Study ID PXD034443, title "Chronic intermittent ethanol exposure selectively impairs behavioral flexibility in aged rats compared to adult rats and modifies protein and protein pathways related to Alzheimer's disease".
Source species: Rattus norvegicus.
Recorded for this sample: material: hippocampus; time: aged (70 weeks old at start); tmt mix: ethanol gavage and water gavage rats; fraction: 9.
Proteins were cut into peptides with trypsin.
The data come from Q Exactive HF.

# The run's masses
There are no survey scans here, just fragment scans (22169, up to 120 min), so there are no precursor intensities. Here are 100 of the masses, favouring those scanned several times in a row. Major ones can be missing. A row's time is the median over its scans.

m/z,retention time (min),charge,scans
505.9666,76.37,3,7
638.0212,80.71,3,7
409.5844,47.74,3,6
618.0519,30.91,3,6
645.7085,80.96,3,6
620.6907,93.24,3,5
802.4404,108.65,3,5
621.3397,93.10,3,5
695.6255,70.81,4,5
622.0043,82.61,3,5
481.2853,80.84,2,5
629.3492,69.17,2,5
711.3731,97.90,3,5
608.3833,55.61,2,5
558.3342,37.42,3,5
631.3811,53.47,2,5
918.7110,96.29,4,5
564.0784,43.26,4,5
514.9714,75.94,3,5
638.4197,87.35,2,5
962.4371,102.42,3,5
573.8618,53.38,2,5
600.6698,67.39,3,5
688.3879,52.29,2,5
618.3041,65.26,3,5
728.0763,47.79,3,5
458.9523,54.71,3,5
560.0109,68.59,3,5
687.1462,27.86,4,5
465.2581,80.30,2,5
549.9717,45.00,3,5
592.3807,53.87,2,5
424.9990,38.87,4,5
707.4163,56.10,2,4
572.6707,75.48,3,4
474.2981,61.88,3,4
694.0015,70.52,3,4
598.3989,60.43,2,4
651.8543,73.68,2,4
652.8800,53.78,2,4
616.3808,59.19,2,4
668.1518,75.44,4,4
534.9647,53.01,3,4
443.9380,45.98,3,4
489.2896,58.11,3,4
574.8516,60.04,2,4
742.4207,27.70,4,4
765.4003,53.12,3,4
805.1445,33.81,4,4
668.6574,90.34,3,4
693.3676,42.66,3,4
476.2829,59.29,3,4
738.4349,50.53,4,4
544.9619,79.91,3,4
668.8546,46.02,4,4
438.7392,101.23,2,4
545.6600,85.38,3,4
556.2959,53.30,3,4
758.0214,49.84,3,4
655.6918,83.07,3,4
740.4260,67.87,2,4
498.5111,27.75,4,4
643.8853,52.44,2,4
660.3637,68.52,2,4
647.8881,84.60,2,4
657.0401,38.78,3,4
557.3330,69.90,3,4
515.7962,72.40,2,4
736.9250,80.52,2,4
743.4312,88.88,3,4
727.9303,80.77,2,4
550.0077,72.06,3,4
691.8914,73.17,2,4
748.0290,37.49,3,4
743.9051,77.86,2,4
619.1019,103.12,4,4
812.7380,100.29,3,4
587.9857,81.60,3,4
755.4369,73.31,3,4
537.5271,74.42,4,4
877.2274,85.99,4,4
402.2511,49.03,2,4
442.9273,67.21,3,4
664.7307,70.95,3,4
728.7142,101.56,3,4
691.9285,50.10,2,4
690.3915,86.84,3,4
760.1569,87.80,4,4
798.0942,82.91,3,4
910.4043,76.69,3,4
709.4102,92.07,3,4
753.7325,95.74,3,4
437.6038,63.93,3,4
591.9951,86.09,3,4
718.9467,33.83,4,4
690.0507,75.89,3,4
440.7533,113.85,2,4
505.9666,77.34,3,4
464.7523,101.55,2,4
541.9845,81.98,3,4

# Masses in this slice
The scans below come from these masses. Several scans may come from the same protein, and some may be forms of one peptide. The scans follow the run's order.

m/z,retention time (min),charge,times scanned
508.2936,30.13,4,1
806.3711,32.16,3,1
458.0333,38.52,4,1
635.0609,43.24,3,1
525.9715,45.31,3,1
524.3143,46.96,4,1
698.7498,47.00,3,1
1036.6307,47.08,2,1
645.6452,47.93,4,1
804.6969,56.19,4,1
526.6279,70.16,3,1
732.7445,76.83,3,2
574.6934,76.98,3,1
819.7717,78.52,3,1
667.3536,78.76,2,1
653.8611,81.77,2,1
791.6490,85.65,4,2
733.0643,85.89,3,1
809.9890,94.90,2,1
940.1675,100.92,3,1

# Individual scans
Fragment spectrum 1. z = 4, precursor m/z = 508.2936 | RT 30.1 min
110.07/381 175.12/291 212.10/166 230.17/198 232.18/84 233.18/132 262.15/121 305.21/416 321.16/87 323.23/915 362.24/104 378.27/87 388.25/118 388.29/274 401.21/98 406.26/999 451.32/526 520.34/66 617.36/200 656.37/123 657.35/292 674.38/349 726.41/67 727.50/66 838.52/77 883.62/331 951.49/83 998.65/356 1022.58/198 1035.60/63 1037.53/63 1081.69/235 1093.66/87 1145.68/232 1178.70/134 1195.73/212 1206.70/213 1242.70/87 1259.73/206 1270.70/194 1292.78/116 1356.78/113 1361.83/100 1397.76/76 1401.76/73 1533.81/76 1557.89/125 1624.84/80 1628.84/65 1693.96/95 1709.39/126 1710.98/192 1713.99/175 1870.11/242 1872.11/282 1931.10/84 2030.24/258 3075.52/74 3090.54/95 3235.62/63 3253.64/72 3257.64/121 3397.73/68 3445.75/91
Annotated peaks: {"305.21": "cleaved tag", "378.27": "a1", "406.26": "b1", "451.32": "y1", "617.36": "b3", "656.37": "b4-H2O", "657.35": "b4-NH3", "674.38": "b4", "883.62": "y2", "998.65": "y3", "1081.69": "y4-CH4SO", "1145.68": "y4", "1195.73": "y5-CH4SO", "1242.70": "y5-NH3", "1259.73": "y5", "1292.78": "y6-CH4SO", "1356.78": "y6"}
Peptide candidates:
1) [TMTpro]-TPNGPNM[Oxidation]DK[TMTpro]K[TMTpro] | very high

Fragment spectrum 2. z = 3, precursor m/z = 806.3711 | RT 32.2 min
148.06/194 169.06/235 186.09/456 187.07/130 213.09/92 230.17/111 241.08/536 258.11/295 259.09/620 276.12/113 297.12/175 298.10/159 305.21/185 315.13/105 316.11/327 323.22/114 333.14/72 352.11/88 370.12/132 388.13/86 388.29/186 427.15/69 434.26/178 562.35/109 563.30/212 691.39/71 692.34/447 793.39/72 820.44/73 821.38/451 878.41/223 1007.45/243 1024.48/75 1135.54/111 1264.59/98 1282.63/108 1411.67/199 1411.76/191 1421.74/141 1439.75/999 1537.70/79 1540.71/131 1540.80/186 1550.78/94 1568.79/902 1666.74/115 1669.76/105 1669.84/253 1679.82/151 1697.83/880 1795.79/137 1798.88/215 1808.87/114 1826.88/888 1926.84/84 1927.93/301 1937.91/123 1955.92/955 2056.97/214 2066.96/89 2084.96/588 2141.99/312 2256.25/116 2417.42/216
Annotated peaks: {"148.06": "y1", "169.06": "internal-EG-H2O", "186.09": "internal-GQ", "187.07": "internal-EG", "258.11": "y2-H2O", "259.09": "y2-NH3", "276.12": "y2", "305.21": "cleaved tag", "315.13": "y3-H2O", "316.11": "y3-NH3", "333.14": "y3", "370.12": "internal-EEE-H2O", "388.13": "internal-EEE", "434.26": "b1", "562.35": "internal-EK[TMTpro]", "563.30": "b2", "691.39": "internal-EK[TMTpro]E", "692.34": "b3", "793.39": "a4", "820.44": "internal-EK[TMTpro]EE", "821.38": "b4", "878.41": "b5", "1007.45": "b6", "1411.76": "a7", "1421.74": "b7-H2O", "1439.75": "b7", "1540.80": "a8", "1550.78": "b8-H2O", "1568.79": "b8", "1669.84": "a9", "1679.82": "b9-H2O", "1697.83": "b9", "1798.88": "a10", "1808.87": "b10-H2O", "1826.88": "b10", "1927.93": "a11", "1937.91": "b11-H2O", "1955.92": "b11", "2056.97": "a12", "2066.96": "b12-H2O", "2084.96": "b12", "2141.99": "b13"}
Peptide candidates:
1) [TMTpro]-EEEEGEK[TMTpro]EEEEEGQE | very high

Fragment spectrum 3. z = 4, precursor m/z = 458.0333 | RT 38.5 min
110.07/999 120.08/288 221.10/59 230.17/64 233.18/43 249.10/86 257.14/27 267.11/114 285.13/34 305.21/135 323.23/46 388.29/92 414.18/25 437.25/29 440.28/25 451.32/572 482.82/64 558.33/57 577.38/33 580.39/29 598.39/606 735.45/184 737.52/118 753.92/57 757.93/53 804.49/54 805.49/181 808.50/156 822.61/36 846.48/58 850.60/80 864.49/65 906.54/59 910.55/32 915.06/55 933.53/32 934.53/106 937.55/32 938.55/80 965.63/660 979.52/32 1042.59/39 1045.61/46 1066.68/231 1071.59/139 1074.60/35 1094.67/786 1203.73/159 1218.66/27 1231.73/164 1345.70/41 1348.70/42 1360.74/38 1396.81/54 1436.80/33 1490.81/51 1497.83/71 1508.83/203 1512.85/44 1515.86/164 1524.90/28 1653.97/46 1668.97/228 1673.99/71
Annotated peaks: {"110.07": "immonium H", "120.08": "immonium F", "249.10": "internal-EH-H2O", "257.14": "internal-HF-CO", "267.11": "internal-EH", "285.13": "internal-HF", "305.21": "cleaved tag", "414.18": "internal-EHF", "451.32": "y1", "598.39": "y2", "735.45": "y3", "737.52": "b1", "822.61": "a2", "846.48": "y4-H2O", "850.60": "b2", "864.49": "y4", "915.06": "precursor^2", "965.63": "b3", "979.52": "y5", "1066.68": "a4", "1094.67": "b4", "1203.73": "a5", "1231.73": "b5"}
Peptide candidates:
1) [TMTpro]-K[TMTpro]IDEHFK[TMTpro] | very high

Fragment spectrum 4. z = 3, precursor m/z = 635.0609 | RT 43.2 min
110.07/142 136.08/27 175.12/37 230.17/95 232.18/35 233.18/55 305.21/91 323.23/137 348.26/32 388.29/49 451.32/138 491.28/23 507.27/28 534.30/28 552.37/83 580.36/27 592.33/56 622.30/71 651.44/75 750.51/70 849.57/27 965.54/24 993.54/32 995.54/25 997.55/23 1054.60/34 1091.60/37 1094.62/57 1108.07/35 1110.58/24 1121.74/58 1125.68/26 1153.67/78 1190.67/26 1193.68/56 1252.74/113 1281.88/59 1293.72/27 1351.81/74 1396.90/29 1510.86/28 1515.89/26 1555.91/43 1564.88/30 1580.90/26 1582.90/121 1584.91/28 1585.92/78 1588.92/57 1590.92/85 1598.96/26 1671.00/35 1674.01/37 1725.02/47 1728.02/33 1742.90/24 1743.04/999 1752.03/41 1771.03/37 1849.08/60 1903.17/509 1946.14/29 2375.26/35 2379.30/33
Annotated peaks: {"305.21": "cleaved tag", "451.32": "y1", "507.27": "b2", "552.37": "y2", "622.30": "b3", "651.44": "y3", "750.51": "y4", "849.57": "y5", "1054.60": "b4", "1125.68": "a5", "1153.67": "b5", "1252.74": "b6", "1281.88": "y6", "1351.81": "b7", "1396.90": "y7", "1903.17": "precursor"}
Peptide candidates:
1) [TMTpro]-SDDK[TMTpro]VVVTK[TMTpro] | very high

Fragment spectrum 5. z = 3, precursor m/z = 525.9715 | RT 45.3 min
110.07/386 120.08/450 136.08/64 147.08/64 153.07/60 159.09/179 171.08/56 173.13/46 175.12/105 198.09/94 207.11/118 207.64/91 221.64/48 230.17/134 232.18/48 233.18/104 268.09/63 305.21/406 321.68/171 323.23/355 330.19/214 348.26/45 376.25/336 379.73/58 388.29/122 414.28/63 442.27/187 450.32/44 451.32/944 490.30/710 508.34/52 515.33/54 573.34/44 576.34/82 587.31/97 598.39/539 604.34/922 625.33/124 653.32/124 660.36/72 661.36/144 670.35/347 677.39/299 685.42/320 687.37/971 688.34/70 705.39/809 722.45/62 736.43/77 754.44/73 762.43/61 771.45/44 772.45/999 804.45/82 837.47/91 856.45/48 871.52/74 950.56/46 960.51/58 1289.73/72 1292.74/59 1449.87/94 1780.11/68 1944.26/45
Annotated peaks: {"120.08": "immonium F", "305.21": "cleaved tag", "348.26": "a1", "376.25": "b1", "451.32": "y1", "490.30": "b2", "576.34": "a3", "587.31": "b3-NH3", "598.39": "y2", "604.34": "b3", "677.39": "a4", "685.42": "y3", "687.37": "b4-H2O", "705.39": "b4", "754.44": "y4-H2O", "772.45": "y4", "804.45": "b5", "871.52": "y5", "960.51": "b7-H2O"}
Peptide candidates:
1) [TMTpro]-ANNTVSSFK[TMTpro] | very high

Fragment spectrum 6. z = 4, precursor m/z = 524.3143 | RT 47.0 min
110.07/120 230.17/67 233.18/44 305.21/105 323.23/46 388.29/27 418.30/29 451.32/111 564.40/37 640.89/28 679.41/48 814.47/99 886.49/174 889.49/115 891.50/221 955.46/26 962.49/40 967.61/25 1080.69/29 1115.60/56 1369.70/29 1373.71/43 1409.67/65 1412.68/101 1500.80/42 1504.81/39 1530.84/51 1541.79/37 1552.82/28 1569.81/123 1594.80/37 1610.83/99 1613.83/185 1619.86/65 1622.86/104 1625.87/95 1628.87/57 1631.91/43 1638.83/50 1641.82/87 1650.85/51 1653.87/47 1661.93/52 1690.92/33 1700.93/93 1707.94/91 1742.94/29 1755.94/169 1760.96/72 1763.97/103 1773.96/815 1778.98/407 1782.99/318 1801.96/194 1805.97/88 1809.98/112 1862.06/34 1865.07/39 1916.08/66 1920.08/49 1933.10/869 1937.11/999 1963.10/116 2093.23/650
Annotated peaks: no ion series assigned
Peptide candidates: no peptide assigned

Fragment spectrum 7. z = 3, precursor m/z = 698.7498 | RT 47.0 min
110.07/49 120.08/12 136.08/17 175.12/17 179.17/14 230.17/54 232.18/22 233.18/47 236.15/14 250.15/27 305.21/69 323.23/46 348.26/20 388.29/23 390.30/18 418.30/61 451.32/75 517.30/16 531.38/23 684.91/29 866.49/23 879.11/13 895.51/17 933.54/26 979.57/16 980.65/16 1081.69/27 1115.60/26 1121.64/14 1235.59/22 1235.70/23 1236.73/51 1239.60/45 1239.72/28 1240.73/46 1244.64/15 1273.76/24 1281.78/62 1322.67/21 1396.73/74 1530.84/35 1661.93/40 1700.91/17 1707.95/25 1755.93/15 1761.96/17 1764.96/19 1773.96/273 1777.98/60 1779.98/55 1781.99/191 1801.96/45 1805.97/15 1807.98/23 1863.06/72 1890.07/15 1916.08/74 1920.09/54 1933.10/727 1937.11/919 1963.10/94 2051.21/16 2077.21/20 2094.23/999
Annotated peaks: {"305.21": "cleaved tag", "390.30": "a1", "418.30": "b1", "451.32": "y1", "1115.60": "y7", "1244.64": "y8", "1530.84": "b8", "2094.23": "precursor"}
Peptide candidates:
1) [TMTpro]-LK[TMTpro]ETAENNLK[TMTpro] with a sodium ion in place of a proton (+21.982 Da) (unlocalised) | low

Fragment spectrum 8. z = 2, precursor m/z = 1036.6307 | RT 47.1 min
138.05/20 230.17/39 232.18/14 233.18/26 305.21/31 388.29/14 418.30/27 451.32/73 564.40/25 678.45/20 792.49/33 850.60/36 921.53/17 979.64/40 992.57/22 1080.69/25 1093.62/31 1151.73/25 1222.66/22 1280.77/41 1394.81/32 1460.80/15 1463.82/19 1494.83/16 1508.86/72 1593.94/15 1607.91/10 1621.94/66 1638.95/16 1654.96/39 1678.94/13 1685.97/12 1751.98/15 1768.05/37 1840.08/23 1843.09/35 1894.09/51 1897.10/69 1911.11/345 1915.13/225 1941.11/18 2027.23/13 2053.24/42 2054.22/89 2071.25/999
Annotated peaks: {"305.21": "cleaved tag", "418.30": "b1", "451.32": "y1", "564.40": "y2", "678.45": "y3", "792.49": "y4", "850.60": "b2", "921.53": "y5", "979.64": "b3", "992.57": "y6", "1080.69": "b4", "1093.62": "y7", "1151.73": "b5", "1222.66": "y8", "1280.77": "b6", "1394.81": "b7", "1508.86": "b8", "1593.94": "a9", "1621.94": "b9", "1654.96": "y9"}
Peptide candidates:
1) [TMTpro]-LK[TMTpro]ETAENNLK[TMTpro] | very high

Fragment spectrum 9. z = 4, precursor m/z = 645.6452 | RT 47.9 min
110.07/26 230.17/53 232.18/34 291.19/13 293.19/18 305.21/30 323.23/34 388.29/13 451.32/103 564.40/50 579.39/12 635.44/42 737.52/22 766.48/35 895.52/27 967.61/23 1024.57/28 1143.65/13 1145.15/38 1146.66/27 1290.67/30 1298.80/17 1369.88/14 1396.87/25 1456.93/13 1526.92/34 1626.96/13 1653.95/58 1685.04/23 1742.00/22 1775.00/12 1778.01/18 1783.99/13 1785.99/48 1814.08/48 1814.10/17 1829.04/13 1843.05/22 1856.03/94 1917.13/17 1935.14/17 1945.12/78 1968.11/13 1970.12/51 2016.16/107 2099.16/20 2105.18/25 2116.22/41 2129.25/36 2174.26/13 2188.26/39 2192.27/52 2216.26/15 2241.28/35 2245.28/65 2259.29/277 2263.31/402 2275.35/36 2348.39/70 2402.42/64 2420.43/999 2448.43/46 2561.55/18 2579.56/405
Annotated peaks: {"305.21": "cleaved tag", "451.32": "y1", "564.40": "y2", "635.44": "y3", "737.52": "b1", "766.48": "y4", "895.52": "y5", "967.61": "b3", "1024.57": "y6", "1456.93": "b5", "1685.04": "b7", "1742.00": "y10", "1814.08": "b8", "1843.05": "y11", "1917.13": "a9", "1945.12": "b9", "2016.16": "b10", "2129.25": "b11", "2579.56": "precursor"}
Peptide candidates:
1) [TMTpro]-K[TMTpro]TEGK[TMTpro]VEEMAIK[TMTpro] | very high

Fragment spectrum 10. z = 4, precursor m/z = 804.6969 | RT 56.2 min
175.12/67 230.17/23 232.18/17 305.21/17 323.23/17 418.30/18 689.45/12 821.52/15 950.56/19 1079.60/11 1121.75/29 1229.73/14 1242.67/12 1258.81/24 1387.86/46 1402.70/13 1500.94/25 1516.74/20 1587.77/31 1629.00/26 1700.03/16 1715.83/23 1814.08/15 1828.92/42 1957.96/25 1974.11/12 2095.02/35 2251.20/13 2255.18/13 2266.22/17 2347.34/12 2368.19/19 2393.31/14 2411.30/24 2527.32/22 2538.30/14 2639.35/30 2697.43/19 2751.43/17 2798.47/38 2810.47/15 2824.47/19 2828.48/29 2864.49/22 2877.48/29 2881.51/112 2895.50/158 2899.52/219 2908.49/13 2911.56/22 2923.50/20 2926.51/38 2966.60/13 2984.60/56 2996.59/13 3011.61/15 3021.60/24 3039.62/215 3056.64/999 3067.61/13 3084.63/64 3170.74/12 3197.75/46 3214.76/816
Annotated peaks: {"175.12": "y1", "305.21": "cleaved tag", "418.30": "b1", "689.45": "b4", "821.52": "y4", "950.56": "y5", "1079.60": "y6", "1121.75": "b5", "1242.67": "y7", "1258.81": "b6", "1387.86": "b7", "1402.70": "y8", "1500.94": "b8", "1516.74": "y9", "1587.77": "y10", "1629.00": "b9", "1700.03": "b10", "1715.83": "y11", "1814.08": "b11", "1828.92": "y12", "1957.96": "y13", "1974.11": "b12", "2095.02": "y14", "2266.22": "b14", "2527.32": "y15", "2697.43": "y17", "2798.47": "y18"}
Peptide candidates:
1) [TMTpro]-LTGIK[TMTpro]HELQANC[Carbamidomethyl]YEEVK[TMTpro]DR | very high

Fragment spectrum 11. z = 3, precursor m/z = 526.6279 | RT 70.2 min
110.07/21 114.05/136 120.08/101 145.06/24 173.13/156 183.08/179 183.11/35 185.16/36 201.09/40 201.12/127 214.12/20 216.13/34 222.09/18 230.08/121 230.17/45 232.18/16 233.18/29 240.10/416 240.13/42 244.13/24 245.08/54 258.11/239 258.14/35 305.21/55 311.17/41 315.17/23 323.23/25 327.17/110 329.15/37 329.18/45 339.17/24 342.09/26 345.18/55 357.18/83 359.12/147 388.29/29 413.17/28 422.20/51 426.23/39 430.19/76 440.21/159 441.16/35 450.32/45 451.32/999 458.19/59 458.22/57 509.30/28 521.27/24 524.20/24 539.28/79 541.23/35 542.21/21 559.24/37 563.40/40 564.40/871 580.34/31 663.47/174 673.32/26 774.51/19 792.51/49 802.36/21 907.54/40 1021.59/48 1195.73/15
Annotated peaks: {"114.05": "b1", "145.06": "internal-SG", "173.13": "internal-VT-CO", "183.08": "b2-H2O", "183.11": "internal-VT-H2O", "201.09": "b2", "201.12": "internal-VT", "214.12": "internal-VN", "230.08": "internal-ND", "240.10": "b3-H2O", "240.13": "internal-GVT-H2O", "244.13": "internal-SGV", "245.08": "internal-DE", "258.11": "b3", "258.14": "internal-GVT", "305.21": "cleaved tag", "315.17": "internal-TVN", "329.15": "internal-VND", "329.18": "a4", "339.17": "b4-H2O", "345.18": "internal-SGVT", "357.18": "b4", "359.12": "internal-NDE", "430.19": "internal-TVND", "440.21": "b5-H2O", "451.32": "y1", "458.19": "internal-VNDE", "458.22": "b5", "539.28": "b6-H2O", "564.40": "y2", "663.47": "y3", "774.51": "y4-H2O", "792.51": "y4", "907.54": "y5", "1021.59": "y6"}
Peptide candidates:
1) [Acetyl]-ASGVTVNDEVIK[TMTpro] | very high

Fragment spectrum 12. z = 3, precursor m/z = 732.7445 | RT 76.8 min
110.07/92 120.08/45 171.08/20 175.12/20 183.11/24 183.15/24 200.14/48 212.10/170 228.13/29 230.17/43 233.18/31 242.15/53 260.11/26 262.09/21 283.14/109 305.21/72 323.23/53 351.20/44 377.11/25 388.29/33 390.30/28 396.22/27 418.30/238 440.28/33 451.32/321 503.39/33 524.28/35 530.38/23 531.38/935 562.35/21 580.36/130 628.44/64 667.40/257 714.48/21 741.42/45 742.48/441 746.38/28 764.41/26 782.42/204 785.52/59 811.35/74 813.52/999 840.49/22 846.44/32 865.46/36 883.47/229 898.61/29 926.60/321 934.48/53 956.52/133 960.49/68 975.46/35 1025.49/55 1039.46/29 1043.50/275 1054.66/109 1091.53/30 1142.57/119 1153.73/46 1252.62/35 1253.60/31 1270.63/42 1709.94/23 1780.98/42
Annotated peaks: {"200.14": "internal-QV-CO", "212.10": "internal-PN", "228.13": "internal-QV", "242.15": "internal-IQ", "260.11": "internal-VC[Carbamidomethyl]", "262.09": "internal-C[Carbamidomethyl]T", "283.14": "internal-PNA", "305.21": "cleaved tag", "377.11": "internal-C[Carbamidomethyl]TD", "390.30": "a1", "396.22": "internal-IPNA", "418.30": "b1", "451.32": "y1", "503.39": "a2", "524.28": "internal-PNAIQ", "531.38": "b2", "562.35": "y2-H2O", "580.36": "y2", "628.44": "b3", "667.40": "y3", "714.48": "a4", "742.48": "b4", "764.41": "y4-H2O", "782.42": "y4", "785.52": "a5", "813.52": "b5", "865.46": "y5-H2O", "883.47": "y5", "898.61": "a6", "926.60": "b6", "1025.49": "y6-H2O", "1043.50": "y6", "1054.66": "b7", "1142.57": "y7", "1153.73": "b8", "1252.62": "y8-H2O", "1253.60": "y8-NH3", "1270.63": "y8"}
Peptide candidates:
1) [TMTpro]-LIPNAIQVC[Carbamidomethyl]TDSEK[TMTpro] | very high

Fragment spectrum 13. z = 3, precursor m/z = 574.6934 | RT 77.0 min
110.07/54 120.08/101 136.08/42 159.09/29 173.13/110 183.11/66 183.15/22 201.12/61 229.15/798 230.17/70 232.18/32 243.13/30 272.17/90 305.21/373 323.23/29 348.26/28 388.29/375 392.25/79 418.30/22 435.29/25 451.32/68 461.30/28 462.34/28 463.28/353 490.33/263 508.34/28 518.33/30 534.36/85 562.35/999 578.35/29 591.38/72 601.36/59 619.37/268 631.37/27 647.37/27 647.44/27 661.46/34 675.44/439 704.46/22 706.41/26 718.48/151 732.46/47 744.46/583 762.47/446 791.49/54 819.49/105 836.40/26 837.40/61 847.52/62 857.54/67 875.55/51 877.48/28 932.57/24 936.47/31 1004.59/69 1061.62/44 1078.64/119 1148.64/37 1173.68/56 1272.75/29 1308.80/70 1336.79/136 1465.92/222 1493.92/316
Annotated peaks: {"173.13": "internal-IS-CO", "183.11": "internal-IS-H2O", "201.12": "internal-IS", "229.15": "y2", "243.13": "internal-LE", "305.21": "cleaved tag", "392.25": "b1", "435.29": "a2", "462.34": "internal-GK[TMTpro]-CO", "463.28": "b2", "490.33": "internal-GK[TMTpro]", "534.36": "a3", "562.35": "b3", "601.36": "internal-EGK[TMTpro]-H2O", "619.37": "internal-EGK[TMTpro]", "647.44": "a4", "661.46": "y3", "675.44": "b4", "718.48": "y4", "732.46": "internal-LEGK[TMTpro]", "744.46": "b5-H2O", "762.47": "b5", "847.52": "y5", "857.54": "b6-H2O", "875.55": "b6", "1004.59": "b7", "1061.62": "b8", "1465.92": "a9", "1493.92": "b9"}
Peptide candidates:
1) [TMTpro]-SAVISLEGK[TMTpro]PL | very high

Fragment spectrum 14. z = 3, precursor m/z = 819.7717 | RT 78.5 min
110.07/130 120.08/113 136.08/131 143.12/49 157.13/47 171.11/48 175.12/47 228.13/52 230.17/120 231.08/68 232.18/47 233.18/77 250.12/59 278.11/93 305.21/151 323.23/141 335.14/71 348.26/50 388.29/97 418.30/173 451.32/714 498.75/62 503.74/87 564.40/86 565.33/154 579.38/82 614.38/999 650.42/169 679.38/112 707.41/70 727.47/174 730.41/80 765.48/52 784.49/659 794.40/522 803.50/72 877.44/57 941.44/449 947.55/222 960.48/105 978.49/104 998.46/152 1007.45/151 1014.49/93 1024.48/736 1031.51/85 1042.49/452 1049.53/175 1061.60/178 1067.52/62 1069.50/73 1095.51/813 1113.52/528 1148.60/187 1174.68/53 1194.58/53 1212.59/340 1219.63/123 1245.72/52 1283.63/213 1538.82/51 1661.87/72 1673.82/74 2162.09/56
Annotated peaks: {"136.08": "immonium Y", "143.12": "internal-AV-CO", "171.11": "internal-AV", "228.13": "internal-LN", "250.12": "internal-NY-CO", "278.11": "internal-NY", "305.21": "cleaved tag", "335.14": "internal-NYG", "418.30": "b1", "451.32": "y1", "565.33": "b2", "614.38": "y2", "679.38": "b3", "727.47": "y3", "730.41": "b4-CH4SO", "784.49": "y4", "794.40": "b4", "877.44": "b5-CH4SO", "941.44": "b5", "947.55": "y5", "978.49": "b6-CH4SO", "1014.49": "a6", "1024.48": "b6-H2O", "1042.49": "b6", "1049.53": "b7-CH4SO", "1061.60": "y6", "1095.51": "b7-H2O", "1113.52": "b7", "1148.60": "b8-CH4SO", "1174.68": "y7", "1194.58": "b8-H2O", "1212.59": "b8", "1219.63": "b9-CH4SO", "1245.72": "y8", "1283.63": "b9", "1673.82": "b12"}
Peptide candidates:
1) [TMTpro]-LM[Oxidation]NDM[Oxidation]TAVALNYGIYK[TMTpro] | very high

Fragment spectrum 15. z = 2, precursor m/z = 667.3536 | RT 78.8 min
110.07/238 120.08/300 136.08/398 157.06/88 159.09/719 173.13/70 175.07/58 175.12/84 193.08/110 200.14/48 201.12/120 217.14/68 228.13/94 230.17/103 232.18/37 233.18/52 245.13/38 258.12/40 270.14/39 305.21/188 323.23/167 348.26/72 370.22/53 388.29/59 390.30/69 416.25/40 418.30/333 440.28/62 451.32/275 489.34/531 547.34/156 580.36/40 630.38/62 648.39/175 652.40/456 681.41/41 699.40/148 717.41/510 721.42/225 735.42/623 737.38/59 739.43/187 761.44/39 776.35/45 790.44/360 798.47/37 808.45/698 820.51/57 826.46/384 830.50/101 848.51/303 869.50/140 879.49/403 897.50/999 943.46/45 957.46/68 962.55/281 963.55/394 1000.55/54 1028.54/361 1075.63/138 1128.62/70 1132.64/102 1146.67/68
Annotated peaks: {"136.08": "immonium Y", "173.13": "internal-LS-CO", "175.07": "y2-H2O", "193.08": "y2", "201.12": "internal-LS", "217.14": "internal-ML-CO", "245.13": "internal-ML", "305.21": "cleaved tag", "390.30": "a1", "418.30": "b1", "489.34": "b2", "652.40": "b3", "721.42": "b4-H2O", "739.43": "b4", "798.47": "a5", "808.45": "b5-H2O", "826.46": "b5", "869.50": "a6", "879.49": "b6-H2O", "897.50": "b6", "1000.55": "a7", "1028.54": "b7"}
Peptide candidates:
1) [TMTpro]-LAYSSAMLSS | very high

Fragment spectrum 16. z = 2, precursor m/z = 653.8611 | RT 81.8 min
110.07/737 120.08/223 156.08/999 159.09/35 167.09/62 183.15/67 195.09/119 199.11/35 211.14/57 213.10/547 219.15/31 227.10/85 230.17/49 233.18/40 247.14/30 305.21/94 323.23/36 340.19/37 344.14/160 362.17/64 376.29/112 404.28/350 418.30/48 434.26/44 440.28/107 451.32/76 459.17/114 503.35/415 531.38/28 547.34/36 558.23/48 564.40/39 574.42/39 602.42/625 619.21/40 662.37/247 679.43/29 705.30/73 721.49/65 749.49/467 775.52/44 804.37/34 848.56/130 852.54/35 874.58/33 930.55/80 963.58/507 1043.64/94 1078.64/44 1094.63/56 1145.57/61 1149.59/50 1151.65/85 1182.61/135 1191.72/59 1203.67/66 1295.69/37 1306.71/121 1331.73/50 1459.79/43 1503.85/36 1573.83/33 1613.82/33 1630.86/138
Annotated peaks: {"110.07": "immonium H", "120.08": "immonium F", "156.08": "y1", "195.09": "y2-H2O", "213.10": "y2", "219.15": "internal-VF-CO", "247.14": "internal-VF", "305.21": "cleaved tag", "344.14": "y3", "362.17": "internal-FVD", "376.29": "a1", "404.28": "b1", "459.17": "y4", "503.35": "b2", "558.23": "y5", "574.42": "a3", "602.42": "b3", "705.30": "y6", "721.49": "a4", "749.49": "b4", "804.37": "y7", "848.56": "b5", "963.58": "b6", "1094.63": "b7", "1151.65": "b8", "1306.71": "precursor"}
Peptide candidates:
1) [TMTpro]-VVVFVDMGH | very high

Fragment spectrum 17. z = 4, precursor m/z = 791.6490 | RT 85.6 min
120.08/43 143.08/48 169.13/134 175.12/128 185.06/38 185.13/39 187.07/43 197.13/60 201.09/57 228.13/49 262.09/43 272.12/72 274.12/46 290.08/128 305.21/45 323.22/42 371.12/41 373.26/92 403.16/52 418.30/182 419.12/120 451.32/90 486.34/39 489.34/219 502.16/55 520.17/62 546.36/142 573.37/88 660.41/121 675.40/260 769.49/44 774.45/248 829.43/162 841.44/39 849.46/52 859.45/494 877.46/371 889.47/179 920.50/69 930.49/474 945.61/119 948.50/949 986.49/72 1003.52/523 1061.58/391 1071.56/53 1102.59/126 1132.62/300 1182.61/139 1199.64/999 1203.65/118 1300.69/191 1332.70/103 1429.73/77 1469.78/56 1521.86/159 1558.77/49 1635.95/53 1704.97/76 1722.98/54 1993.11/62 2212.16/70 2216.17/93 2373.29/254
Annotated peaks: {"143.08": "internal-AA", "169.13": "internal-PV-CO", "175.12": "y1", "185.13": "internal-AL", "187.07": "internal-GE", "197.13": "internal-PV", "201.09": "internal-AE", "262.09": "internal-C[Carbamidomethyl]E-CO", "272.12": "internal-AAE", "274.12": "internal-IC[Carbamidomethyl]", "290.08": "internal-C[Carbamidomethyl]E", "305.21": "cleaved tag", "373.26": "y3", "403.16": "internal-EIC[Carbamidomethyl]", "418.30": "b1", "419.12": "internal-C[Carbamidomethyl]EE", "486.34": "y4", "489.34": "b2", "520.17": "internal-C[Carbamidomethyl]EET", "546.36": "b3", "573.37": "y5", "660.41": "y6", "675.40": "b4", "774.45": "y7", "849.46": "a6", "859.45": "b6-H2O", "877.46": "b6", "889.47": "y8", "920.50": "a7", "930.49": "b7-H2O", "948.50": "b7", "986.49": "y9-NH3", "1003.52": "y9", "1061.58": "b8", "1102.59": "y10", "1132.62": "b9", "1182.61": "y11-NH3", "1199.64": "y11", "1203.65": "b10", "1300.69": "y12", "1332.70": "b11", "1429.73": "y13", "1558.77": "y14"}
Peptide candidates:
1) [TMTpro]-LAGEDSALAAEIC[Carbamidomethyl]EETPVNDNSSIVVR | very high

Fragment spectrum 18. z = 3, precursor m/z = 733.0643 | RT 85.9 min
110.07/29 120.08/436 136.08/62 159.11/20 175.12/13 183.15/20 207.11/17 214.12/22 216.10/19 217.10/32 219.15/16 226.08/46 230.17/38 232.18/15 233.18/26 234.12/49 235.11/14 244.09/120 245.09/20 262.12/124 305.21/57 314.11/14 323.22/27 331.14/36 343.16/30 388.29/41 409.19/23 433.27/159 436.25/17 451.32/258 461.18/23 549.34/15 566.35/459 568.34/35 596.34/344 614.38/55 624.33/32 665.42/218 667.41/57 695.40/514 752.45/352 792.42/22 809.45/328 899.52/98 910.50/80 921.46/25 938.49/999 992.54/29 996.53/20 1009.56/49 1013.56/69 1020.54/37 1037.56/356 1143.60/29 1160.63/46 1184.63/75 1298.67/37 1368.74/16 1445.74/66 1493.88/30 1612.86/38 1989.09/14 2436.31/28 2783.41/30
Annotated peaks: {"120.08": "immonium F", "136.08": "immonium Y", "207.11": "internal-FS-CO", "214.12": "internal-VN", "216.10": "internal-NE-CO", "217.10": "internal-FS-H2O", "226.08": "internal-NE-H2O", "234.12": "internal-FN-CO", "235.11": "internal-FS", "244.09": "internal-NE", "262.12": "internal-FN", "305.21": "cleaved tag", "343.16": "internal-VNE", "409.19": "internal-FNF", "433.27": "b1", "451.32": "y1", "566.35": "y2", "568.34": "a2", "596.34": "b2", "665.42": "y3", "667.41": "a3", "695.40": "b3", "752.45": "y4", "792.42": "b4-NH3", "809.45": "b4", "899.52": "y5", "910.50": "a5", "921.46": "b5-NH3", "938.49": "b5", "996.53": "y6-NH3", "1009.56": "a6", "1013.56": "y6", "1020.54": "b6-NH3", "1037.56": "b6", "1143.60": "y7-NH3", "1160.63": "y7", "1184.63": "b7", "1298.67": "b8", "1445.74": "b9"}
Peptide candidates:
1) [TMTpro]-QYVNEVFNFSVDK[TMTpro] | very high

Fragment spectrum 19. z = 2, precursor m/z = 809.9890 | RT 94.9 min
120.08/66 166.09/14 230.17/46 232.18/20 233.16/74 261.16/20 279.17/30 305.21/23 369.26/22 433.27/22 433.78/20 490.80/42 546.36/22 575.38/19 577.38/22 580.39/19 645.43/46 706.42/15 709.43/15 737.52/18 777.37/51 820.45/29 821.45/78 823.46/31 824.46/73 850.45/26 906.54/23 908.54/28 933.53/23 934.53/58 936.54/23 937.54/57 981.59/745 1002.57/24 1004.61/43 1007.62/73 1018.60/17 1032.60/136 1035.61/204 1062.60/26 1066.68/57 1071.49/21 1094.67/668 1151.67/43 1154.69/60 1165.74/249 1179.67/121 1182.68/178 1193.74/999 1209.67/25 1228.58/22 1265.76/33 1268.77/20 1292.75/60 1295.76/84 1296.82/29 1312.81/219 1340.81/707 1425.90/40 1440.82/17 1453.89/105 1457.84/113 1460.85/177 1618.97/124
Annotated peaks: {"120.08": "immonium F", "166.09": "y1", "261.16": "y2-H2O", "279.17": "y2", "305.21": "cleaved tag", "737.52": "b1", "981.59": "b3", "1066.68": "a4", "1094.67": "b4", "1165.74": "a5", "1193.74": "b5", "1312.81": "a6", "1340.81": "b6", "1425.90": "a7", "1453.89": "b7", "1618.97": "precursor"}
Peptide candidates:
1) [TMTpro]-K[TMTpro]EDLVFIF | very high

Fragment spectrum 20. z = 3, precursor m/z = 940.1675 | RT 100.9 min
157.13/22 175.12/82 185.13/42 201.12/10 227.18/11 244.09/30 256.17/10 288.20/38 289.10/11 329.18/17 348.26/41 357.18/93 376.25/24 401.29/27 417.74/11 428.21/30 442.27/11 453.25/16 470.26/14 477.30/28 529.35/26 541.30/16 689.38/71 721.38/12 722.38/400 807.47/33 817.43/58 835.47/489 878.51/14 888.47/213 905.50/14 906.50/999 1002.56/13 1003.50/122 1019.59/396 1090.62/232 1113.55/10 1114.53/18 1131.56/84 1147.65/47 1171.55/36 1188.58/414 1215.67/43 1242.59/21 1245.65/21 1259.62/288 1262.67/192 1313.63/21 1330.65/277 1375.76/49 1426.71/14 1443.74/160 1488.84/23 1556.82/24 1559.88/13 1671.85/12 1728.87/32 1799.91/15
Annotated peaks: {"157.13": "internal-LA-CO", "175.12": "y1", "185.13": "internal-LA", "227.18": "internal-IL", "244.09": "internal-QD", "256.17": "internal-ALA", "288.20": "y2", "289.10": "internal-QC[Carbamidomethyl]", "348.26": "a1", "357.18": "internal-LAGD", "376.25": "b1", "401.29": "y3", "477.30": "b2", "529.35": "y4", "689.38": "y5", "722.38": "b4", "807.47": "a5", "817.43": "y6", "835.47": "b5", "878.51": "a6", "888.47": "y7", "906.50": "b6", "1002.56": "b7-NH3", "1003.50": "y8", "1019.59": "b7", "1090.62": "b8", "1113.55": "y9-H2O", "1114.53": "y9-NH3", "1131.56": "y9", "1147.65": "b9", "1171.55": "y10-NH3", "1188.58": "y10", "1242.59": "y11-NH3", "1245.65": "b10-NH3", "1259.62": "y11", "1262.67": "b10", "1313.63": "y12-NH3", "1330.65": "y12", "1375.76": "b11", "1426.71": "y13-NH3", "1443.74": "y13", "1488.84": "b12", "1556.82": "y14", "1559.88": "b13", "1671.85": "y15", "1728.87": "y16", "1799.91": "y17"}
Peptide candidates:
1) [TMTpro]-ATMNLALAGDILAAGQDAQC[Carbamidomethyl]QLLR | very high

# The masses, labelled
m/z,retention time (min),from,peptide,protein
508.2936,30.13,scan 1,[TMTpro]-TPNGPNM[Oxidation]DK[TMTpro]K[TMTpro],Hsph1
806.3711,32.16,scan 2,[TMTpro]-EEEEGEK[TMTpro]EEEEEGQE,Nefm
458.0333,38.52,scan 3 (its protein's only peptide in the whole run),[TMTpro]-K[TMTpro]IDEHFK[TMTpro],Herc3 (rests on one peptide)
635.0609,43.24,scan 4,[TMTpro]-SDDK[TMTpro]VVVTK[TMTpro],Nefm
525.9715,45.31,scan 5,[TMTpro]-ANNTVSSFK[TMTpro],Hsph1
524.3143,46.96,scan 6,unassigned,-
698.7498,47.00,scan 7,"[TMTpro]-LK[TMTpro]ETAENNLK[TMTpro], carrying a sodium ion in place of a proton (+21.982 Da) at an undetermined site (only a guess)","Hsph1, if the peptide is right"
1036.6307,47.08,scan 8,[TMTpro]-LK[TMTpro]ETAENNLK[TMTpro],Hsph1
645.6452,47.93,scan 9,[TMTpro]-K[TMTpro]TEGK[TMTpro]VEEMAIK[TMTpro],Nefm
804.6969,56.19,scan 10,[TMTpro]-LTGIK[TMTpro]HELQANC[Carbamidomethyl]YEEVK[TMTpro]DR,Cfl1
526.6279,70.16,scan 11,[Acetyl]-ASGVTVNDEVIK[TMTpro],a variant or close relative of Cfl1
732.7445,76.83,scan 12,[TMTpro]-LIPNAIQVC[Carbamidomethyl]TDSEK[TMTpro],Gramd1b
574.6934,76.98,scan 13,[TMTpro]-SAVISLEGK[TMTpro]PL,Cfl1
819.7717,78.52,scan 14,[TMTpro]-LM[Oxidation]NDM[Oxidation]TAVALNYGIYK[TMTpro],Hsph1
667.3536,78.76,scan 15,[TMTpro]-LAYSSAMLSS,Nefm
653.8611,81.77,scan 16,[TMTpro]-VVVFVDMGH,Hsph1
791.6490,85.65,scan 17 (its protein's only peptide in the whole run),[TMTpro]-LAGEDSALAAEIC[Carbamidomethyl]EETPVNDNSSIVVR,Kif5a (rests on one peptide)
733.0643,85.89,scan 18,[TMTpro]-QYVNEVFNFSVDK[TMTpro],Gramd1b
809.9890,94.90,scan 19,[TMTpro]-K[TMTpro]EDLVFIF,Cfl1
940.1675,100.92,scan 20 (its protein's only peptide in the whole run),[TMTpro]-ATMNLALAGDILAAGQDAQC[Carbamidomethyl]QLLR,Preb (rests on one peptide)

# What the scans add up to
- Scans 1, 5, 8, 14 and 16: 5 peptides of Heat shock protein 105 kDa (Hsph1, Q66HA8). These scans cover residues 60-68, 125-134, 170-185, 197-205 and 816-825 of its 858 residues. Scan 7 may belong here too.
- Scans 2, 4, 9 and 15: 4 peptides of Neurofilament medium polypeptide (Nefm, P12839). These scans cover residues 62-71, 512-526, 580-591 and 778-786 of its 846 residues.
- Scans 10, 11, 13 and 19: 4 peptides of Cofilin-1 (Cfl1, P45592) or of its close relatives.
- Scans 12 and 18: 2 peptides of GRAM domain containing 1B (Gramd1b, A0ABK0LIC7). These scans cover residues 311-324 and 519-531 of its 882 residues.